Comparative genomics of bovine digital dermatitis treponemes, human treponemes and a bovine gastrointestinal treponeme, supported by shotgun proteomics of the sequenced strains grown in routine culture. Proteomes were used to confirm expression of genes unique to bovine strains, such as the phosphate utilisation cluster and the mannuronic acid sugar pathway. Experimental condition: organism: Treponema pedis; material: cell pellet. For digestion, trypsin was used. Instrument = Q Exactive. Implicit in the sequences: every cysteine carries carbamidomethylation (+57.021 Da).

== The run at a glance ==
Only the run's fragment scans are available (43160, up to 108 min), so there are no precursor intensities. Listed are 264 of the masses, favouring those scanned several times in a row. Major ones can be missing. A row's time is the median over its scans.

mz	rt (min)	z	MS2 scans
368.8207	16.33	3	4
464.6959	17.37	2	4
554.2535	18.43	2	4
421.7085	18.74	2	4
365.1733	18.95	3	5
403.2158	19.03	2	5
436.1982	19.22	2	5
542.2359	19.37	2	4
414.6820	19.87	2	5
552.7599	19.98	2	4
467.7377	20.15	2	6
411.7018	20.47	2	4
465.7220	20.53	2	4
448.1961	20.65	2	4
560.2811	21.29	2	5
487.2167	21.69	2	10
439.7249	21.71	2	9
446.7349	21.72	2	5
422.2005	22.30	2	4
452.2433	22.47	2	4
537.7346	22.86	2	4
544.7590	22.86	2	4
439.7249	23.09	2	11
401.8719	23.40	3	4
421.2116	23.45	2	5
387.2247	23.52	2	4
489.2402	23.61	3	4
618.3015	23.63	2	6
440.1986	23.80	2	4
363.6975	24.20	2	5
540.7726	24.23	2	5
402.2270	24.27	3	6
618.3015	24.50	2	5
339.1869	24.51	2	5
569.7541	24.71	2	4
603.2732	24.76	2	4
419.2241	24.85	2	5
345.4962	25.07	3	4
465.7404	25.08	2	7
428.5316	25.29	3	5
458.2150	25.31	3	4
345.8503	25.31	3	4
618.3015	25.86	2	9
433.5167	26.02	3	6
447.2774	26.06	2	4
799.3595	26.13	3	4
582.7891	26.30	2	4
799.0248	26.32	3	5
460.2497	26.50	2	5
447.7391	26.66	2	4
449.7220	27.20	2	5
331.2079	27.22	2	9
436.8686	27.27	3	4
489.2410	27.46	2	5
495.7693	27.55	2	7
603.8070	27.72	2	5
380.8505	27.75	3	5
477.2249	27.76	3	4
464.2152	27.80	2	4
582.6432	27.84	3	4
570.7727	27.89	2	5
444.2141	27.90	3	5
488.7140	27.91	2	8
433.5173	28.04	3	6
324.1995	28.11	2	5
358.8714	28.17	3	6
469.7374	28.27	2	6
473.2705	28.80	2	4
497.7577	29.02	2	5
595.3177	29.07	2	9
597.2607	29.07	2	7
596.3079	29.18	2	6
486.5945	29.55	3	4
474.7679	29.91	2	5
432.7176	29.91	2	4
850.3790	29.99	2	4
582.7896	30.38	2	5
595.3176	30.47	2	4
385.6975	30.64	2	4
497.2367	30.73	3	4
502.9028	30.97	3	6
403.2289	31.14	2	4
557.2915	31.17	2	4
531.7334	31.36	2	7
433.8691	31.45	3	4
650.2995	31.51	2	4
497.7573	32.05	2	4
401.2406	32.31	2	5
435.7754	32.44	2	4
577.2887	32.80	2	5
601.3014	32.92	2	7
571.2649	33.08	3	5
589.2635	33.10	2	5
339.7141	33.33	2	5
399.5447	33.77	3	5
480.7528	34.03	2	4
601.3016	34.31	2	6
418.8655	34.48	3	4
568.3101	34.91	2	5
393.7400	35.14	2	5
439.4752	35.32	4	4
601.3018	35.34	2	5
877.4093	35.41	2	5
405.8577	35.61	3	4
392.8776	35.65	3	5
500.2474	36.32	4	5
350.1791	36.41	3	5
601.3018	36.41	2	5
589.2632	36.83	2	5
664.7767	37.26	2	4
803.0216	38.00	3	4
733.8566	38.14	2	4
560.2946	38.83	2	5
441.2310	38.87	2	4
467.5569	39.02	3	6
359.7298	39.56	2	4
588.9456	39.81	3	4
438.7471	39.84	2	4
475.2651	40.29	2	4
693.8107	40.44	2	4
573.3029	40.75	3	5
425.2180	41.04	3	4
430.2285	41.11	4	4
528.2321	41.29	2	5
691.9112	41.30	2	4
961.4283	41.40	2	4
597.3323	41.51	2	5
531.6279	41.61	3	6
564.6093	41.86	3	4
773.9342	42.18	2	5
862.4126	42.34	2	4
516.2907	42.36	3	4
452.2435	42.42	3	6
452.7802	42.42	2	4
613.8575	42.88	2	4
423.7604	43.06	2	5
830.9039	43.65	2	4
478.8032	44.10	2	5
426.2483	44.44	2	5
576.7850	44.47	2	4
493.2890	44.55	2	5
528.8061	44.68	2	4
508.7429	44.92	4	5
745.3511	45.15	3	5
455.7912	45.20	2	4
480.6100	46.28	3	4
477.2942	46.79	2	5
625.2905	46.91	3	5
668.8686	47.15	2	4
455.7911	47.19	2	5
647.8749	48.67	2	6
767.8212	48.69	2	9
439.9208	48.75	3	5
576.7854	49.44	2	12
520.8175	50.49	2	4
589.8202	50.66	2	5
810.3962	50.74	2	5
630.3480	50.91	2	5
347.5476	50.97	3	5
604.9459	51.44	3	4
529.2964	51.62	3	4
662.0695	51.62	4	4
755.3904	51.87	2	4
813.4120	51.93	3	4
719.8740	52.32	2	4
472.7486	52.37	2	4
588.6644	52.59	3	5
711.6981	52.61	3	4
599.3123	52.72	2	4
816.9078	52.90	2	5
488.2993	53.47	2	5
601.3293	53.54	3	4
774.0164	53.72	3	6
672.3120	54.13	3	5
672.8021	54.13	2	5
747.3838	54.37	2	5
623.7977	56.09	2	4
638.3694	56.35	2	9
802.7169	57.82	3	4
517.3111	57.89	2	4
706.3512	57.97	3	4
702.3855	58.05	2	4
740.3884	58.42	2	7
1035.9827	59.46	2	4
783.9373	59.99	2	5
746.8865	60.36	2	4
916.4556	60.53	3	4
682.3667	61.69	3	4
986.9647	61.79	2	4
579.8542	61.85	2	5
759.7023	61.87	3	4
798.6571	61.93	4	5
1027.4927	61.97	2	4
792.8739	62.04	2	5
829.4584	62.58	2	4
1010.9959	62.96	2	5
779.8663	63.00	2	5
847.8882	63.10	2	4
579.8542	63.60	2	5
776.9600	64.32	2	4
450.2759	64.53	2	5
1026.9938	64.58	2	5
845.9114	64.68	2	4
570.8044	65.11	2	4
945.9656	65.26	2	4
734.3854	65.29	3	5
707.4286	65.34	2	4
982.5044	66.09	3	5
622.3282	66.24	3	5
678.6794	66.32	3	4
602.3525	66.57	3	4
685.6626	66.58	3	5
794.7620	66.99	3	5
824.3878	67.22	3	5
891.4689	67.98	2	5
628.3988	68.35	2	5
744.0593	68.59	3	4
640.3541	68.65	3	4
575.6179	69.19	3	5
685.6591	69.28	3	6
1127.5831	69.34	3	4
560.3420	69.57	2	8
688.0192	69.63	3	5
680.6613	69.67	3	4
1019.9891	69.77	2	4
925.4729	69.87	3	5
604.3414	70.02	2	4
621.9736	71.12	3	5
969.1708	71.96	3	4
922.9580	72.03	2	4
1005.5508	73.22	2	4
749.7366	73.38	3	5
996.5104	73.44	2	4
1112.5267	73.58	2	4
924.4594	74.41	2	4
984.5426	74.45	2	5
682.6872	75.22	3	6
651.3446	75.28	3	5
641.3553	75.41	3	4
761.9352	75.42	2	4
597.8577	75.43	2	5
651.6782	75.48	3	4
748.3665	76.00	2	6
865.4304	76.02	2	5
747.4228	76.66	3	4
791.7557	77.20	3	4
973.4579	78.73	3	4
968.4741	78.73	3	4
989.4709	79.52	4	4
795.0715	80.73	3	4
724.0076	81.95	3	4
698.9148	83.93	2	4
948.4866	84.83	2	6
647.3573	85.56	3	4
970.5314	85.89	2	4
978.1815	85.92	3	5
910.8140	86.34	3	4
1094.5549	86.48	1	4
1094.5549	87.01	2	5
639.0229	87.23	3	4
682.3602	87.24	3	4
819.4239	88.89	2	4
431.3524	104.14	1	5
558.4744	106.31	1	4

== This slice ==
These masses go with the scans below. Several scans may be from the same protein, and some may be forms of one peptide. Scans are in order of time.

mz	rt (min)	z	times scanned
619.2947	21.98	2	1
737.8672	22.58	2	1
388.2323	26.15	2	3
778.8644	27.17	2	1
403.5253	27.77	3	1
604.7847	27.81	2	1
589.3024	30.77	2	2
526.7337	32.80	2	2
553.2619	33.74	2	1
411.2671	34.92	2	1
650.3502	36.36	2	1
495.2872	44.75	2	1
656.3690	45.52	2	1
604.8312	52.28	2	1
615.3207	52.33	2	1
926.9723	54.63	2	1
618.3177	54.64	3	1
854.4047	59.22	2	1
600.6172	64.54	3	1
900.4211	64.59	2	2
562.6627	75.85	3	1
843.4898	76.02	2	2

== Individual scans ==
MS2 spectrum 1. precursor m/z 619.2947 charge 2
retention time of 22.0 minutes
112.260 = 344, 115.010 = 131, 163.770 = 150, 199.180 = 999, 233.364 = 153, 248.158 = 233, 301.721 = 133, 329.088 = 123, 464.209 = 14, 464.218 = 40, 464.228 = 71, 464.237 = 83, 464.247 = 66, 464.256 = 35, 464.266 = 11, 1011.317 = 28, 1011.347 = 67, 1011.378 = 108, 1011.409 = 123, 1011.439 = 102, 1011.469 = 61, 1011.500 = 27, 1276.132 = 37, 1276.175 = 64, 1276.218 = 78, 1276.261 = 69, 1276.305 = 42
Possible sequences:
1. IITDTDDSETK	0.90
Protein: Uncharacterized protein (TPE_1918, S5ZP45, Treponema pedis)
Annotated peaks: y2 = 248.158; y4 = 464.237; y9 = 1011.409; a2 = 199.180

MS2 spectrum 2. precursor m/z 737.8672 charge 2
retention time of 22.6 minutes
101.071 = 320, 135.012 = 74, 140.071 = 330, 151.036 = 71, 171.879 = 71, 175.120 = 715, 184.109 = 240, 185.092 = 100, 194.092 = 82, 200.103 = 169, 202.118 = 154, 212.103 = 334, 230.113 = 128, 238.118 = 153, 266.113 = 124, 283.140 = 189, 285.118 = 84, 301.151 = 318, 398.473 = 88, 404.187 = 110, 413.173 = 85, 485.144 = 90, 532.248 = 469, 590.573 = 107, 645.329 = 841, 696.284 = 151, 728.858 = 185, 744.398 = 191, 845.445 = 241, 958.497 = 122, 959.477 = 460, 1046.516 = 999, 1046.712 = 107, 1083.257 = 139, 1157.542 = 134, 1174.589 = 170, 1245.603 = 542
Possible sequences:
1. QTAQSNTVLQNDR	0.99
Protein: Uncharacterized protein (TPE_1918, S5ZP45, Treponema pedis)
Annotated peaks: y1 = 175.120; y3 = 404.187; y4 = 532.248; y5 = 645.329; y6 = 744.398; y7 = 845.445; y8 = 959.477; y9 = 1046.516; y10 = 1174.589; y11 = 1245.603; b2 = 230.113; b3 = 301.151; y10-NH3 = 1157.542; b2-H2O = 212.103; b3-H2O = 283.140; a1 = 101.071; a2 = 202.118; prec-H2O 2+ = 728.858; int. AQ = 200.103

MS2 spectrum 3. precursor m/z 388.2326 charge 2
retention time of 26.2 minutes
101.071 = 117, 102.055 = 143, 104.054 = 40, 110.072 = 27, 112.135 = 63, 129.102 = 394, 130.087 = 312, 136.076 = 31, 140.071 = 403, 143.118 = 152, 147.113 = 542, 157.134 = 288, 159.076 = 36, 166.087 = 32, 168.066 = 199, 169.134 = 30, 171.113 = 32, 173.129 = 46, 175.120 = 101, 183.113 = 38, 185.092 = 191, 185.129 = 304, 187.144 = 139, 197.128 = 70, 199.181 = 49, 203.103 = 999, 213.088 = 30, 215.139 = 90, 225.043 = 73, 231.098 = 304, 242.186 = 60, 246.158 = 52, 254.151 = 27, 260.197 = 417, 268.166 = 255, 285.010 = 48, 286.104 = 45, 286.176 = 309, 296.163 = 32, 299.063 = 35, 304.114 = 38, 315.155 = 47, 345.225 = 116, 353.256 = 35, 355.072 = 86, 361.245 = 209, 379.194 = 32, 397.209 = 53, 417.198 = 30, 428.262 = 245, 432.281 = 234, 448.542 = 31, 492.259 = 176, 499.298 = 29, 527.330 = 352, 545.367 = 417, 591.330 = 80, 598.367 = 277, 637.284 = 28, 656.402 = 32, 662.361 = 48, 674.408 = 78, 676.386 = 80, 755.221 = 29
Possible sequences:
1. TELATLK	0.99
Protein: Uncharacterized protein (TPE_1918, S5ZP45, Treponema pedis)
Annotated peaks: y1 = 147.113; y2 = 260.197; y3 = 361.245; y4 = 432.281; y5 = 545.367; y6 = 674.408; b2 = 231.098; y1-H2O = 129.102; y1-NH3 = 130.087; y2-H2O = 242.186; y6-H2O = 656.402; b2-H2O = 213.088; b4-H2O = 397.209; a2 = 203.103; int. LAT-H2O = 268.166; int. LAT = 286.176; imm. E = 102.055

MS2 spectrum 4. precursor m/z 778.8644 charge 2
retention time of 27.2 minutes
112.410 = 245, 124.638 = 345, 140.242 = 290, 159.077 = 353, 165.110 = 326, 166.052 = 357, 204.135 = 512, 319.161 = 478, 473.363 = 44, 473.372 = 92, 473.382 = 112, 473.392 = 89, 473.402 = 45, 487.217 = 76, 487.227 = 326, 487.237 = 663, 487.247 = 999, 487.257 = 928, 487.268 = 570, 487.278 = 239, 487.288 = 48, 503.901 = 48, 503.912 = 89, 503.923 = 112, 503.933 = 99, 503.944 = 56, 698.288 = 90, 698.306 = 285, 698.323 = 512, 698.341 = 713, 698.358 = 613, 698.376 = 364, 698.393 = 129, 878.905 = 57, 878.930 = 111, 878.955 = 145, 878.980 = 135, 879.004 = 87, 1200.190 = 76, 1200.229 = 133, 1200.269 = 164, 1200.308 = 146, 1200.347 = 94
Possible sequences:
1. TGDGAESLQPNPADGK	0.90
Protein: Uncharacterized protein (TPE_1918, S5ZP45, Treponema pedis)
Annotated peaks: y2 = 204.135; y3 = 319.161; y5 = 487.247; y7 = 698.341; b2 = 159.077

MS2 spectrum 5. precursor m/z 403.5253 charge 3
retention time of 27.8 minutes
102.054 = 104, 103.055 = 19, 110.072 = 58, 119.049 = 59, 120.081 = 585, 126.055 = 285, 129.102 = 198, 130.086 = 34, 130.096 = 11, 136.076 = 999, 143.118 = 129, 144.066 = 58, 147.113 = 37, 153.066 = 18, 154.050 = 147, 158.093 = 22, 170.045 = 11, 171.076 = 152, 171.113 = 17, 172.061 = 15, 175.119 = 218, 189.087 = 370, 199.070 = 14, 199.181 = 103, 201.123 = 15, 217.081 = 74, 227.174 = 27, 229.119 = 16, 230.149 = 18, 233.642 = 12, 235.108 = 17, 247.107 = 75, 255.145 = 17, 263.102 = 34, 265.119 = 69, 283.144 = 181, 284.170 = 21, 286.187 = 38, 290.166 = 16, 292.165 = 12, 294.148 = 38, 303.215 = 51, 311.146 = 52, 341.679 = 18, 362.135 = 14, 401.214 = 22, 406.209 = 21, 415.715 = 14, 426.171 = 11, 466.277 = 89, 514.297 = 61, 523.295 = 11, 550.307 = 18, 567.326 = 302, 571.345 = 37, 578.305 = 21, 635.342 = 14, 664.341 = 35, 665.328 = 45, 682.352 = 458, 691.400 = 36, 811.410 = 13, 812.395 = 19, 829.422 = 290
Possible sequences:
1. SEYFDTYKR	0.99
Protein: Uncharacterized protein (TPE_1918, S5ZP45, Treponema pedis)
Annotated peaks: y1 = 175.119; y2 = 303.215; y3 = 466.277; y3 2+ = 233.642; y4 = 567.326; y4 2+ = 284.170; y5 = 682.352; y5 2+ = 341.679; y6 = 829.422; b2 = 217.081; y1-NH3 = 158.093; y2-NH3 = 286.187; y5-H2O = 664.341; y5-NH3 = 665.328; y6-H2O = 811.410; y6-NH3 = 812.395; y6-H2O 2+ = 406.209; b2-H2O = 199.070; b3-H2O = 362.135; a2 = 189.087; int. FD-CO = 235.108; int. TY-H2O = 247.107; int. FD = 263.102; int. TY = 265.119; int. YK = 292.165; imm. E = 102.054; imm. F = 120.081; imm. Y = 136.076

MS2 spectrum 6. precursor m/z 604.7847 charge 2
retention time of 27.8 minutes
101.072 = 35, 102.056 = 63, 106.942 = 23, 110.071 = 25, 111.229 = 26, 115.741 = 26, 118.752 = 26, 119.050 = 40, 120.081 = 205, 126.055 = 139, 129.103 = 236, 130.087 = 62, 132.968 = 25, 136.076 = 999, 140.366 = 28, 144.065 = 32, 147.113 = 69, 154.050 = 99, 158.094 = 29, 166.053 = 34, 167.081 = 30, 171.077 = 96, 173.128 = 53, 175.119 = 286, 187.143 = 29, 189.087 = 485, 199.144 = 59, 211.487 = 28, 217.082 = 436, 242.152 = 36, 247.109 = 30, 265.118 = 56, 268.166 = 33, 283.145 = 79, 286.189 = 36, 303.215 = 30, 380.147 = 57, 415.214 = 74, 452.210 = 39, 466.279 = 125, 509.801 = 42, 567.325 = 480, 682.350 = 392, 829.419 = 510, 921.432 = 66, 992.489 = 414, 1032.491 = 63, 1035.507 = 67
Same neutral mass as scan 5, at another charge and at about the same time. Recurring here: scan 5's b2, y1, y2, y3, y4, y5 and y6.
Possible sequences:
1. SEYFDTYKR	0.99
Protein: Uncharacterized protein (TPE_1918, S5ZP45, Treponema pedis)
Annotated peaks: y1 = 175.119; y2 = 303.215; y3 = 466.279; y4 = 567.325; y5 = 682.350; y6 = 829.419; y6 2+ = 415.214; y7 = 992.489; b2 = 217.082; b3 = 380.147; y1-NH3 = 158.094; y2-NH3 = 286.189; a2 = 189.087; int. TY-H2O = 247.109; int. TY = 265.118; imm. E = 102.056; imm. F = 120.081; imm. Y = 136.076

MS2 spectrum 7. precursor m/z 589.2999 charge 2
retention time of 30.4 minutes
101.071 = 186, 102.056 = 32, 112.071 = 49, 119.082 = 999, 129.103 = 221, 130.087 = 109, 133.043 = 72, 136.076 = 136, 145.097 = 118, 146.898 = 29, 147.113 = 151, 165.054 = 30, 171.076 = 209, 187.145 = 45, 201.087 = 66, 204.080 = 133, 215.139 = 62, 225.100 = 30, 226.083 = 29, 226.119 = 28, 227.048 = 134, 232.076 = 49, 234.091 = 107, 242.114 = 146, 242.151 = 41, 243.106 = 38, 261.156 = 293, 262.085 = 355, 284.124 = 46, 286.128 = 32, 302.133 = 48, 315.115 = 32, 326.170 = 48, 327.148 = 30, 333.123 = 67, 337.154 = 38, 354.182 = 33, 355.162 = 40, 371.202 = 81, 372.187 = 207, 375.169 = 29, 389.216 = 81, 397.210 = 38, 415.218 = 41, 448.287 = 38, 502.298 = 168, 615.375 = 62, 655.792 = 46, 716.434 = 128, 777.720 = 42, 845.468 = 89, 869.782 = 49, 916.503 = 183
Possible sequences:
1. TCAETLLQNK	0.99
Protein: M16 family peptidase (TPE_0403, S6A7Y6, Treponema pedis)
Annotated peaks: y1 = 147.113; y2 = 261.156; y3 = 389.216; y4 = 502.298; y5 = 615.375; y6 = 716.434; y7 = 845.468; y8 = 916.503; b2 = 262.085; b3 = 333.123; y1-H2O = 129.103; y1-NH3 = 130.087; y3-H2O = 371.202; y3-NH3 = 372.187; b3-H2O = 315.115; a2 = 234.091; int. AET-H2O = 284.124; int. AET = 302.133; int. AETL = 415.218; imm. Q = 101.071; imm. E = 102.056; imm. C(cam) = 133.043

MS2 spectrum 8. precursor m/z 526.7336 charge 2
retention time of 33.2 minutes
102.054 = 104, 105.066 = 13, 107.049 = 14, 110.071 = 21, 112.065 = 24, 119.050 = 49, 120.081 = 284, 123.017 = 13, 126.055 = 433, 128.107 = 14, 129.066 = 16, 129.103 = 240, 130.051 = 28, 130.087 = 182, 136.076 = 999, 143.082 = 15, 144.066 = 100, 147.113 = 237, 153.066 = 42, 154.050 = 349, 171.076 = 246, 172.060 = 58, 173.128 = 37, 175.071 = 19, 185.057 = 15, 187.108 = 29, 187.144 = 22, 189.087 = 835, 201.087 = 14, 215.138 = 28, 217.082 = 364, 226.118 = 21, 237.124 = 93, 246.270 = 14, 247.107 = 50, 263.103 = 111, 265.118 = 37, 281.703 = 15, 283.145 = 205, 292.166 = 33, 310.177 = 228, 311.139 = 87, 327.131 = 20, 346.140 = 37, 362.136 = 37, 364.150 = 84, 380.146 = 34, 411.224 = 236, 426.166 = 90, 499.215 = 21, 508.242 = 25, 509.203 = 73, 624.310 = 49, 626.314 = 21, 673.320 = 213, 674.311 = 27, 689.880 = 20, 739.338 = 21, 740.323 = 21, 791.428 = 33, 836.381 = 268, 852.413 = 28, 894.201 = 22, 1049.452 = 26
Relative to scan 5, the neutral mass is about 156.10 Da lighter. Recurring here: that scan's b2. Moved by the same mass: scan 5's y2 to 147.113 (y1 here), y3 to 310.177 (y2 here), y4 to 411.224 (y3 here), y6 to 673.320 (y5 here).
Possible sequences:
1. SEYFDTYK	0.99
Protein: Uncharacterized protein (TPE_1918, S5ZP45, Treponema pedis)
Annotated peaks: y1 = 147.113; y2 = 310.177; y3 = 411.224; y5 = 673.320; y6 = 836.381; b2 = 217.082; b3 = 380.146; y1-H2O = 129.103; y1-NH3 = 130.087; y2-H2O = 292.166; y4-H2O = 508.242; b3-H2O = 362.136; b4-H2O = 509.203; a2 = 189.087; int. TY-CO = 237.124; int. TY-H2O = 247.107; int. FD = 263.103; int. TY = 265.118; int. YF-CO = 283.145; int. YF = 311.139; int. FDT-H2O = 346.140; int. FDT = 364.150; int. YFD = 426.166; imm. E = 102.054; imm. F = 120.081; imm. Y = 136.076

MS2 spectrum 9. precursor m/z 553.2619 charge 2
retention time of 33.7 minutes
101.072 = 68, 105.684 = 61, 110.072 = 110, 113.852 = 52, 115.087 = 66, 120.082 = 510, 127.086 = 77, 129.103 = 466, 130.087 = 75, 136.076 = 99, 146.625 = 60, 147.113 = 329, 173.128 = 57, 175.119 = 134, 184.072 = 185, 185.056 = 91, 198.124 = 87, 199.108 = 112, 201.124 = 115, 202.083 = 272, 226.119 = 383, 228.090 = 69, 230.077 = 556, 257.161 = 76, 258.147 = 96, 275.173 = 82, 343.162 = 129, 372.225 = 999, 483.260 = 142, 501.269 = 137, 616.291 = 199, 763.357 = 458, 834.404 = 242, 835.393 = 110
Possible sequences:
1. NDLFDEPQK	0.99
Protein: Uncharacterized protein (TPE_1918, S5ZP45, Treponema pedis)
Annotated peaks: y1 = 147.113; y2 = 275.173; y3 = 372.225; y4 = 501.269; y5 = 616.291; y6 = 763.357; b2 = 230.077; b3 = 343.162; y1-H2O = 129.103; y1-NH3 = 130.087; y2-H2O = 257.161; y2-NH3 = 258.147; y4-H2O = 483.260; a2 = 202.083; int. PQ-CO = 198.124; int. PQ = 226.119; imm. Q = 101.072; imm. F = 120.082

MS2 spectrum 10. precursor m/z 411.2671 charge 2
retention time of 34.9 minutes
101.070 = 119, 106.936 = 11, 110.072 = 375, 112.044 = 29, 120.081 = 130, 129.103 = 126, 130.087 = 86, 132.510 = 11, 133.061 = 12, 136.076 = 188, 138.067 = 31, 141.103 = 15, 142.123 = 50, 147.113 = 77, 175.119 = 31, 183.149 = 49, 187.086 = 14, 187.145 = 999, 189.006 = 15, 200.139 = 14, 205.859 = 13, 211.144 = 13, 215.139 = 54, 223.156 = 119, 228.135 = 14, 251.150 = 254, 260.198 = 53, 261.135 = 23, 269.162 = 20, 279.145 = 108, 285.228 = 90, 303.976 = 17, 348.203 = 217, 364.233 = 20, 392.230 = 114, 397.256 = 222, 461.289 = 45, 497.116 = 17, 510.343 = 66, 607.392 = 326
Possible sequences:
1. TLPIHLK	0.98
Protein: Uncharacterized protein (TPE_1918, S5ZP45, Treponema pedis)
Annotated peaks: y1 = 147.113; y2 = 260.198; y3 = 397.256; y4 = 510.343; y5 = 607.392; b2 = 215.139; y1-H2O = 129.103; y1-NH3 = 130.087; a2 = 187.145; int. LP-CO = 183.149; int. LP = 211.144; int. IH-CO = 223.156; int. IH = 251.150; int. PIH = 348.203; int. IHL = 364.233; int. LPIH = 461.289; imm. H = 110.072

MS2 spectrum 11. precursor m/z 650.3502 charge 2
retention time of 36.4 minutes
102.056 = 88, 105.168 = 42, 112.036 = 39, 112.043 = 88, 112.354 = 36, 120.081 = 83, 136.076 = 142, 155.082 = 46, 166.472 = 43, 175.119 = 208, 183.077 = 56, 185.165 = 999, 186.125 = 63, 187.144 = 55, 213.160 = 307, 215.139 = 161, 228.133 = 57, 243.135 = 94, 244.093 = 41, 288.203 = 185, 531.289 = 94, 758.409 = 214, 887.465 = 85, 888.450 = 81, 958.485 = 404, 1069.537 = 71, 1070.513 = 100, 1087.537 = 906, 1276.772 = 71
Possible sequences:
1. VIEAENINEIR	0.99
Protein: Uncharacterized protein (TPE_1918, S5ZP45, Treponema pedis)
Annotated peaks: y1 = 175.119; y2 = 288.203; y4 = 531.289; y6 = 758.409; y7 = 887.465; y8 = 958.485; y9 = 1087.537; b2 = 213.160; y9-H2O = 1069.537; y9-NH3 = 1070.513; a2 = 185.165; int. IE-CO = 215.139; int. NI = 228.133; int. IE = 243.135; int. EN = 244.093; imm. E = 102.056

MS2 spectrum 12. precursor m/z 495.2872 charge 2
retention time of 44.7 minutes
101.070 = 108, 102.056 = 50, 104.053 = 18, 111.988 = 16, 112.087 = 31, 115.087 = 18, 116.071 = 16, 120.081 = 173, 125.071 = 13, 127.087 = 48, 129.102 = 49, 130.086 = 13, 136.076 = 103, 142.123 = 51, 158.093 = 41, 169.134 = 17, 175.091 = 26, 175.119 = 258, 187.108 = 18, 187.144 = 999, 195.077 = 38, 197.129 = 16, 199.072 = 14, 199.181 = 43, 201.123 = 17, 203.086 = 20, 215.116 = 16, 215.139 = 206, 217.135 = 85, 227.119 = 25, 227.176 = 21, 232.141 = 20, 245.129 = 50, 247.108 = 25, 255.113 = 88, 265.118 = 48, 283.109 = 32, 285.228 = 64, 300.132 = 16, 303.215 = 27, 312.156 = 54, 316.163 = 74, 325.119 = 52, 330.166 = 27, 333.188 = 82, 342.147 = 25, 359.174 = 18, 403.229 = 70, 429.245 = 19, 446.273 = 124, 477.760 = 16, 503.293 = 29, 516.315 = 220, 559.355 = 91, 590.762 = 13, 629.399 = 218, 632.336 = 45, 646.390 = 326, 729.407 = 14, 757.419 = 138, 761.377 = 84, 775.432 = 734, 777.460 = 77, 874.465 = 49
Possible sequences:
1. TIESLITGR	0.99
Protein: M16 family peptidase (TPE_0403, S6A7Y6, Treponema pedis)
Annotated peaks: y1 = 175.119; y2 = 232.141; y3 = 333.188; y4 = 446.273; y5 = 559.355; y6 = 646.390; y7 = 775.432; b2 = 215.139; y1-NH3 = 158.093; y2-NH3 = 215.116; y3-NH3 = 316.163; y4-NH3 = 429.245; y7-H2O = 757.419; b2-H2O = 197.129; a2 = 187.144; int. LI-CO = 199.181; int. SL = 201.123; int. LI = 227.176; int. IES-H2O = 312.156; int. IES = 330.166; imm. E = 102.056; imm. R-NH3 = 112.087

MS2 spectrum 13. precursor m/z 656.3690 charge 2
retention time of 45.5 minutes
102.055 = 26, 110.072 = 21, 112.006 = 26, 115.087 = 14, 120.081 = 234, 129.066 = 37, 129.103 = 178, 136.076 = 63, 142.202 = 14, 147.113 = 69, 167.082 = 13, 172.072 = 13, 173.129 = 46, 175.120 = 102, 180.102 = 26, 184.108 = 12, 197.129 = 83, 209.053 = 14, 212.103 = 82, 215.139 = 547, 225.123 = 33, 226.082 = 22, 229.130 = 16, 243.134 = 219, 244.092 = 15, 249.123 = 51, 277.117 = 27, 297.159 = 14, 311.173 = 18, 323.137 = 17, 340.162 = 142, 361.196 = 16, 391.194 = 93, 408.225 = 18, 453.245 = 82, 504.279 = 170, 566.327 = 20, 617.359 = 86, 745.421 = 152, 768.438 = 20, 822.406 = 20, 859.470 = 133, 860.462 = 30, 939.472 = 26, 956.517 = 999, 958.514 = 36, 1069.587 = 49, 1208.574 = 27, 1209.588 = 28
Possible sequences:
1. EILPNQIISER	0.99
Protein: M16 family peptidase (TPE_0403, S6A7Y6, Treponema pedis)
Annotated peaks: y1 = 175.120; y3 = 391.194; y4 = 504.279; y5 = 617.359; y6 = 745.421; y7 = 859.470; y8 = 956.517; y9 = 1069.587; b2 = 243.134; b2-H2O = 225.123; a1 = 102.055; a2 = 215.139; int. PN-CO = 184.108; int. PN = 212.103; int. PNQ = 340.162; int. LPNQ = 453.245; int. PNQII = 566.327

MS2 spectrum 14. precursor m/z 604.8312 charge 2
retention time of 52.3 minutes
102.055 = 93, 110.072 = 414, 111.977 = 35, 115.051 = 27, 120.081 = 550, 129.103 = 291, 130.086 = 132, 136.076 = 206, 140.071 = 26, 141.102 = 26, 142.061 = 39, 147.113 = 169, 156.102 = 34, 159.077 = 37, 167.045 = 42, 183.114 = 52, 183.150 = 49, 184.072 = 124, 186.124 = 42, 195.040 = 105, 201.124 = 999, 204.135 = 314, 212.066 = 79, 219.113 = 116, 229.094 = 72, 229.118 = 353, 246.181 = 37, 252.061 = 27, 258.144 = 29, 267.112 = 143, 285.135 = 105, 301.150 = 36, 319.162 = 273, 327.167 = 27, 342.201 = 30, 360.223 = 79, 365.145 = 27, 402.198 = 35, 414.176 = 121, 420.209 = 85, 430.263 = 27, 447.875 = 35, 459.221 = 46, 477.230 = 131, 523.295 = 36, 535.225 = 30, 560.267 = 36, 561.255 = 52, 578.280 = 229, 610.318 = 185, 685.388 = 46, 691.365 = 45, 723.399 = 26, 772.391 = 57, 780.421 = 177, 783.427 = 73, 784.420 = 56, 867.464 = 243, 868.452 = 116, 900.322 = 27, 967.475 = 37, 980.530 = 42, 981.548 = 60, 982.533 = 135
Possible sequences:
1. DILSGISYNVK	0.99
Protein: M16 family peptidase (TPE_0403, S6A7Y6, Treponema pedis)
Annotated peaks: y1 = 147.113; y2 = 246.181; y3 = 360.223; y4 = 523.295; y5 = 610.318; y6 = 723.399; y7 = 780.421; y8 = 867.464; y9 = 980.530; b2 = 229.118; b3 = 342.201; y1-H2O = 129.103; y1-NH3 = 130.086; a2 = 201.124; int. LSG = 258.144; int. SYN = 365.145; imm. Y = 136.076

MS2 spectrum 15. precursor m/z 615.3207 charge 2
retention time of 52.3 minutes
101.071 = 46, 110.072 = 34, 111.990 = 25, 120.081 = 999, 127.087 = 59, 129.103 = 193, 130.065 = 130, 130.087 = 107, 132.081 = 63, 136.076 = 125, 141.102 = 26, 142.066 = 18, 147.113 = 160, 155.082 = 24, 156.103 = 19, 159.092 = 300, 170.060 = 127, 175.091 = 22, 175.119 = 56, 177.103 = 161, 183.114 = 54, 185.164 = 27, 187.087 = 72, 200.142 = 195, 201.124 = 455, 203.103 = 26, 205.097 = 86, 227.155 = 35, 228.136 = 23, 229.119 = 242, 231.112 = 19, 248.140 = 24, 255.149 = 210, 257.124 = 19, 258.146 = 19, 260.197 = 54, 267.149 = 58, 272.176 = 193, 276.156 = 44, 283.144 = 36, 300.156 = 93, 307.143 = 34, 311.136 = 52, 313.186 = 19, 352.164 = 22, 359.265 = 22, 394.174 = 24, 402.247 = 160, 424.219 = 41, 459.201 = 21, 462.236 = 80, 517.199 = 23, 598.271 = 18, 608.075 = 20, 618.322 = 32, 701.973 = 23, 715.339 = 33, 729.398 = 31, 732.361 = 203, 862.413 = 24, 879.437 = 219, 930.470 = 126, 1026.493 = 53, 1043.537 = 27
Possible sequences:
1. WLSNGPLWEK	0.99
Protein: M16 family peptidase (TPE_0403, S6A7Y6, Treponema pedis)
Annotated peaks: y1 = 147.113; y2 = 276.156; y3 = 462.236; y6 = 729.398; y8 = 930.470; y1-H2O = 129.103; y1-NH3 = 130.087; y2-H2O = 258.146; a2 = 272.176; imm. W = 159.092
Looks chimeric with: GFFFNTDAGVR (2+, m/z 615.80): y1 = 175.119; b2 = 205.097; b3 = 352.164; y4 = 402.247; y6 = 618.322; y7 = 732.361; y8 = 879.437

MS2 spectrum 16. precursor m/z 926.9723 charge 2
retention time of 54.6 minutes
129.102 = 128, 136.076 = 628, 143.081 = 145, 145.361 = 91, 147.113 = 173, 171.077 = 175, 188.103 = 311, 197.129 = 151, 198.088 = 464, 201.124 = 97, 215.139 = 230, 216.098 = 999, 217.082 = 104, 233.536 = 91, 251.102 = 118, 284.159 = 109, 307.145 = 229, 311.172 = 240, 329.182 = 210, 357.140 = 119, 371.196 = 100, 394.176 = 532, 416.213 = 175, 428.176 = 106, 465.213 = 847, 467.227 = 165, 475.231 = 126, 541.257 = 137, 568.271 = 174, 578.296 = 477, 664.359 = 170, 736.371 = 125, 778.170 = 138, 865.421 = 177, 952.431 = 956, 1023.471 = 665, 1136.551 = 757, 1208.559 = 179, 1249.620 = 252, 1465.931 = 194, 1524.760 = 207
Possible sequences:
1. NTLSSTILASESAIASCK	0.99
Protein: M16 family peptidase (TPE_0403, S6A7Y6, Treponema pedis)
Annotated peaks: y1 = 147.113; y2 = 307.145; y3 = 394.176; y4 = 465.213; y5 = 578.296; y7 = 736.371; y8 = 865.421; y9 = 952.431; y10 = 1023.471; y11 = 1136.551; y15 = 1524.760; b2 = 216.098; b3 = 329.182; b4 = 416.213; y1-H2O = 129.102; b2-H2O = 198.088; b3-H2O = 311.172; a2 = 188.103; int. TL-H2O = 197.129; int. LS = 201.124; int. TL = 215.139; int. SE = 217.082

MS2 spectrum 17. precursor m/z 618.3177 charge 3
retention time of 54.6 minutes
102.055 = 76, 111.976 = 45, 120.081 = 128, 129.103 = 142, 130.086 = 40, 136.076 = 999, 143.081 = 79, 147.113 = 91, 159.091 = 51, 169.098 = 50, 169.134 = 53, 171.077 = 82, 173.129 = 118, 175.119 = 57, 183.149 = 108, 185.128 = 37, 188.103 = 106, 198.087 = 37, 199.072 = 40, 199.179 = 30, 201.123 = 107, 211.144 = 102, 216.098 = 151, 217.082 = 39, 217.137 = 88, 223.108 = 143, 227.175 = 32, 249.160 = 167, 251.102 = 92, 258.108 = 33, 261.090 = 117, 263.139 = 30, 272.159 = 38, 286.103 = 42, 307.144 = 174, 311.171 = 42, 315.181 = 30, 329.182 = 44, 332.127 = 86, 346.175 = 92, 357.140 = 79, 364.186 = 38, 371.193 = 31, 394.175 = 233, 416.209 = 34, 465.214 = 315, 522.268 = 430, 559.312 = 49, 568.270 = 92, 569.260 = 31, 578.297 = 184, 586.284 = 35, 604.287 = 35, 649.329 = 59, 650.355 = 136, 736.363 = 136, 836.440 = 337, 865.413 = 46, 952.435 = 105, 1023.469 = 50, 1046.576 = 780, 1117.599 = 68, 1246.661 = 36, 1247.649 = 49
The same neutral mass as scan 16, at another charge and at about the same time. The peaks in common include scan 16's y2, y3, y4, y5, y7, y8, y9 and y10.
Possible sequences:
1. NTLSSTILASESAIASCK	0.99
Protein: M16 family peptidase (TPE_0403, S6A7Y6, Treponema pedis)
Annotated peaks: y1 = 147.113; y2 = 307.144; y3 = 394.175; y4 = 465.214; y5 = 578.297; y6 = 649.329; y7 = 736.363; y8 = 865.413; y9 = 952.435; y10 = 1023.469; b2 = 216.098; b3 = 329.182; b4 = 416.209; b6 = 604.287; y1-H2O = 129.103; y1-NH3 = 130.086; b2-H2O = 198.087; b2-NH3 = 199.072; b3-H2O = 311.171; b6-H2O = 586.284; a2 = 188.103; int. LAS = 272.159; imm. E = 102.055

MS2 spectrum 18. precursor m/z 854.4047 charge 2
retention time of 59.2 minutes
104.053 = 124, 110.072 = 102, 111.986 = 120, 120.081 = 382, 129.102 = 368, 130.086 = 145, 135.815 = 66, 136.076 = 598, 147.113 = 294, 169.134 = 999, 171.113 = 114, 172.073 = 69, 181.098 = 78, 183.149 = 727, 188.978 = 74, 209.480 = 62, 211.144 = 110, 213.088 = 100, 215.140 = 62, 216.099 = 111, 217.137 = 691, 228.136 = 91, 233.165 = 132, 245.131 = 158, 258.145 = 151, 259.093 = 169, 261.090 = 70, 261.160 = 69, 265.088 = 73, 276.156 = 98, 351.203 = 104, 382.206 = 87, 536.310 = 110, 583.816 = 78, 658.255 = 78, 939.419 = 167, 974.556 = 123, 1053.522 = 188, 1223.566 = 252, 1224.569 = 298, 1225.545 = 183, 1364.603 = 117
Possible sequences: not identified

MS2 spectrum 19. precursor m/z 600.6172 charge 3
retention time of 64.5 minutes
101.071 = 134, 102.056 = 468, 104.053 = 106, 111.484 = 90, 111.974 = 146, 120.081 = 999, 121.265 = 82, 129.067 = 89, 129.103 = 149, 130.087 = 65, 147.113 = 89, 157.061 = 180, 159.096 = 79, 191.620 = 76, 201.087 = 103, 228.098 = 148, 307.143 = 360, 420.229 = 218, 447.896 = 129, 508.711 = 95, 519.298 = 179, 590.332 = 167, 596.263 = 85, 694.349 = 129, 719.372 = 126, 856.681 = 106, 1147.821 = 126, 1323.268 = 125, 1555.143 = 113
Possible sequences:
1. SSAFGTMEQAAEAVLCK	0.90
Protein: M16 family peptidase (TPE_0403, S6A7Y6, Treponema pedis)
Annotated peaks: y1 = 147.113; y2 = 307.143; y3 = 420.229; y4 = 519.298; y5 = 590.332; y6 = 719.372; y1-H2O = 129.103; y1-NH3 = 130.087; b2-H2O = 157.061; b3-H2O = 228.098; int. AE = 201.087; imm. Q = 101.071; imm. E = 102.056; imm. M = 104.053; imm. F = 120.081

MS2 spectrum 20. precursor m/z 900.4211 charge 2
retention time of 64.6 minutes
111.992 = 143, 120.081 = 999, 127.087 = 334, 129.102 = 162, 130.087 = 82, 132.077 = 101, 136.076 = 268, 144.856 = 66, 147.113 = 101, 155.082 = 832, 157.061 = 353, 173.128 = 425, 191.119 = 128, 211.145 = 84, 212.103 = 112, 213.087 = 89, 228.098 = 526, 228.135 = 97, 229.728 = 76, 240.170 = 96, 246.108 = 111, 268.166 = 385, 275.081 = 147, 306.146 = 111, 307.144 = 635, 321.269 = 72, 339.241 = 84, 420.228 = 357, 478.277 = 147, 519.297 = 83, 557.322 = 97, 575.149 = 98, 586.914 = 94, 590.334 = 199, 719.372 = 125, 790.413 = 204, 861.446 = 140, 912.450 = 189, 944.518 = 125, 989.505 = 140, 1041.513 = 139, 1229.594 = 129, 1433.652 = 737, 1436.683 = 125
The same neutral mass as scan 19, in a different charge state and at about the same time. Recurring here: scan 19's y1, y2, y3, y4, y5 and y6.
Possible sequences:
1. SSAFGTMEQAAEAVLCK	0.99
Protein: M16 family peptidase (TPE_0403, S6A7Y6, Treponema pedis)
Annotated peaks: y1 = 147.113; y2 = 307.144; y3 = 420.228; y4 = 519.297; y5 = 590.334; y6 = 719.372; y7 = 790.413; y8 = 861.446; y9 = 989.505; b3 = 246.108; y1-H2O = 129.102; y1-NH3 = 130.087; b2-H2O = 157.061; b3-H2O = 228.098; int. SAF = 306.146; imm. F = 120.081

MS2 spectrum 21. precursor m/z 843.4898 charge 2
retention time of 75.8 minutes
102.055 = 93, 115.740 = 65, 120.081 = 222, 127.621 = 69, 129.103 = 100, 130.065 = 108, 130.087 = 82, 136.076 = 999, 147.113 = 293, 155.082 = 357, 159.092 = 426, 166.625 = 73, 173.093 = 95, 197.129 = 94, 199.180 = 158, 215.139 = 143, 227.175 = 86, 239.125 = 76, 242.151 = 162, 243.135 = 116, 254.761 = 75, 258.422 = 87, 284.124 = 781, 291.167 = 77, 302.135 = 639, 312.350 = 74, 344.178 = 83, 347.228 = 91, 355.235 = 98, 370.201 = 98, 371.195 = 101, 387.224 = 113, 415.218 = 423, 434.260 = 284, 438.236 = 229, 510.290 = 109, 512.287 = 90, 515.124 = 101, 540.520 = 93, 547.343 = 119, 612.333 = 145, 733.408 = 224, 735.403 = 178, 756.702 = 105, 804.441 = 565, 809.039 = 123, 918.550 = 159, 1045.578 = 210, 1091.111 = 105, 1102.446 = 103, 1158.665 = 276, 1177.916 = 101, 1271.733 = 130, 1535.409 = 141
Possible sequences:
1. ATEILLQIAGELSSIK	0.99
Protein: Uncharacterized protein (TPE_1918, S5ZP45, Treponema pedis)
Annotated peaks: y1 = 147.113; y3 = 347.228; y4 = 434.260; y5 = 547.343; y7 = 733.408; y8 = 804.441; y10 = 1045.578; y11 = 1158.665; y12 = 1271.733; b2 = 173.093; b3 = 302.135; b4 = 415.218; y1-H2O = 129.103; y1-NH3 = 130.087; b2-H2O = 155.082; b3-H2O = 284.124; b5-H2O = 510.290; a4 = 387.224; int. IL-CO = 199.180; int. EI-CO = 215.139; int. IL = 227.175; int. LQ = 242.151; int. EI = 243.135; int. TEI = 344.178; int. LLQ = 355.235; int. IAGE = 371.195; imm. E = 102.055

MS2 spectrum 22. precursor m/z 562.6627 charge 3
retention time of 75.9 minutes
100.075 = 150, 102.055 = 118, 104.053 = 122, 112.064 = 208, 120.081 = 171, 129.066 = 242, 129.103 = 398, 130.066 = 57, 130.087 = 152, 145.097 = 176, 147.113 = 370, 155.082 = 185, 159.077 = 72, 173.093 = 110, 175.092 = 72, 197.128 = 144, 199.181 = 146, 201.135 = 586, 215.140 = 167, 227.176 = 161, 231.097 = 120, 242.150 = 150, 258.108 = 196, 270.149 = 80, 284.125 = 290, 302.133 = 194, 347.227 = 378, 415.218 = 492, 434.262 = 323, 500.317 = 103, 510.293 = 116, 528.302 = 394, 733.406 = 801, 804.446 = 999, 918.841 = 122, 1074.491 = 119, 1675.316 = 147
Same neutral mass as scan 21, at another charge and at about the same time. Recurring here: that scan's b2, b3, b4, y1, y3, y4, y7 and y8.
Possible sequences:
1. ATEILLQIAGELSSIK	0.99
Protein: Uncharacterized protein (TPE_1918, S5ZP45, Treponema pedis)
Annotated peaks: y1 = 147.113; y3 = 347.227; y4 = 434.262; y7 = 733.406; y8 = 804.446; b2 = 173.093; b3 = 302.133; b4 = 415.218; b5 = 528.302; y1-H2O = 129.103; y1-NH3 = 130.087; b2-H2O = 155.082; b3-H2O = 284.125; b5-H2O = 510.293; a2 = 145.097; int. AG = 129.066; int. IL-CO = 199.181; int. IL = 227.176; int. TE = 231.097; int. LQ = 242.150; int. AGE = 258.108; imm. E = 102.055

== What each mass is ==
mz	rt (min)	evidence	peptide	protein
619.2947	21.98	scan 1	IITDTDDSETK	Uncharacterized protein (S5ZP45)
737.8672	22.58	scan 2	QTAQSNTVLQNDR	Uncharacterized protein (S5ZP45)
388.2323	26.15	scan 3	TELATLK	Uncharacterized protein (S5ZP45)
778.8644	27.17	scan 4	TGDGAESLQPNPADGK	Uncharacterized protein (S5ZP45)
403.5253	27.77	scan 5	SEYFDTYKR	Uncharacterized protein (S5ZP45)
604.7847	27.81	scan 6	SEYFDTYKR	Uncharacterized protein (S5ZP45)
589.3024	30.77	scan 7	TCAETLLQNK	M16 family peptidase (S6A7Y6)
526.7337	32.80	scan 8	SEYFDTYK	Uncharacterized protein (S5ZP45)
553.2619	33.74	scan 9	NDLFDEPQK	Uncharacterized protein (S5ZP45)
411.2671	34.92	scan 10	TLPIHLK	Uncharacterized protein (S5ZP45)
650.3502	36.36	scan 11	VIEAENINEIR	Uncharacterized protein (S5ZP45)
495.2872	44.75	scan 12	TIESLITGR	M16 family peptidase (S6A7Y6)
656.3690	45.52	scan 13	EILPNQIISER	M16 family peptidase (S6A7Y6)
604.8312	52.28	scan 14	DILSGISYNVK	M16 family peptidase (S6A7Y6)
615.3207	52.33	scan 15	WLSNGPLWEK	M16 family peptidase (S6A7Y6)
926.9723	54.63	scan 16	NTLSSTILASESAIASCK	M16 family peptidase (S6A7Y6)
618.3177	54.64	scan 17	NTLSSTILASESAIASCK	M16 family peptidase (S6A7Y6)
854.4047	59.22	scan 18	unknown	-
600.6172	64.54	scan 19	SSAFGTMEQAAEAVLCK	M16 family peptidase (S6A7Y6)
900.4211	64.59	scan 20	SSAFGTMEQAAEAVLCK	M16 family peptidase (S6A7Y6)
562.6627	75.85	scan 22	ATEILLQIAGELSSIK	Uncharacterized protein (S5ZP45)
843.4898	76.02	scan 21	ATEILLQIAGELSSIK	Uncharacterized protein (S5ZP45)

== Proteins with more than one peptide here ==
- Scans 1, 2, 3, 4, 5, 6, 8, 9, 10, 11, 21 and 22: 10 peptides of Uncharacterized protein (TPE_1918, S5ZP45, Treponema pedis). These scans cover residues 221-231, 334-344, 413-457, 728-750 and 778-786 of its 794 residues.
- Scans 7, 12, 13, 14, 15, 16, 17, 19 and 20: 7 peptides of M16 family peptidase (TPE_0403, S6A7Y6, Treponema pedis). These scans cover residues 826-852, 906-914, 934-944, 961-988 and 992-1002 of its 1003 residues.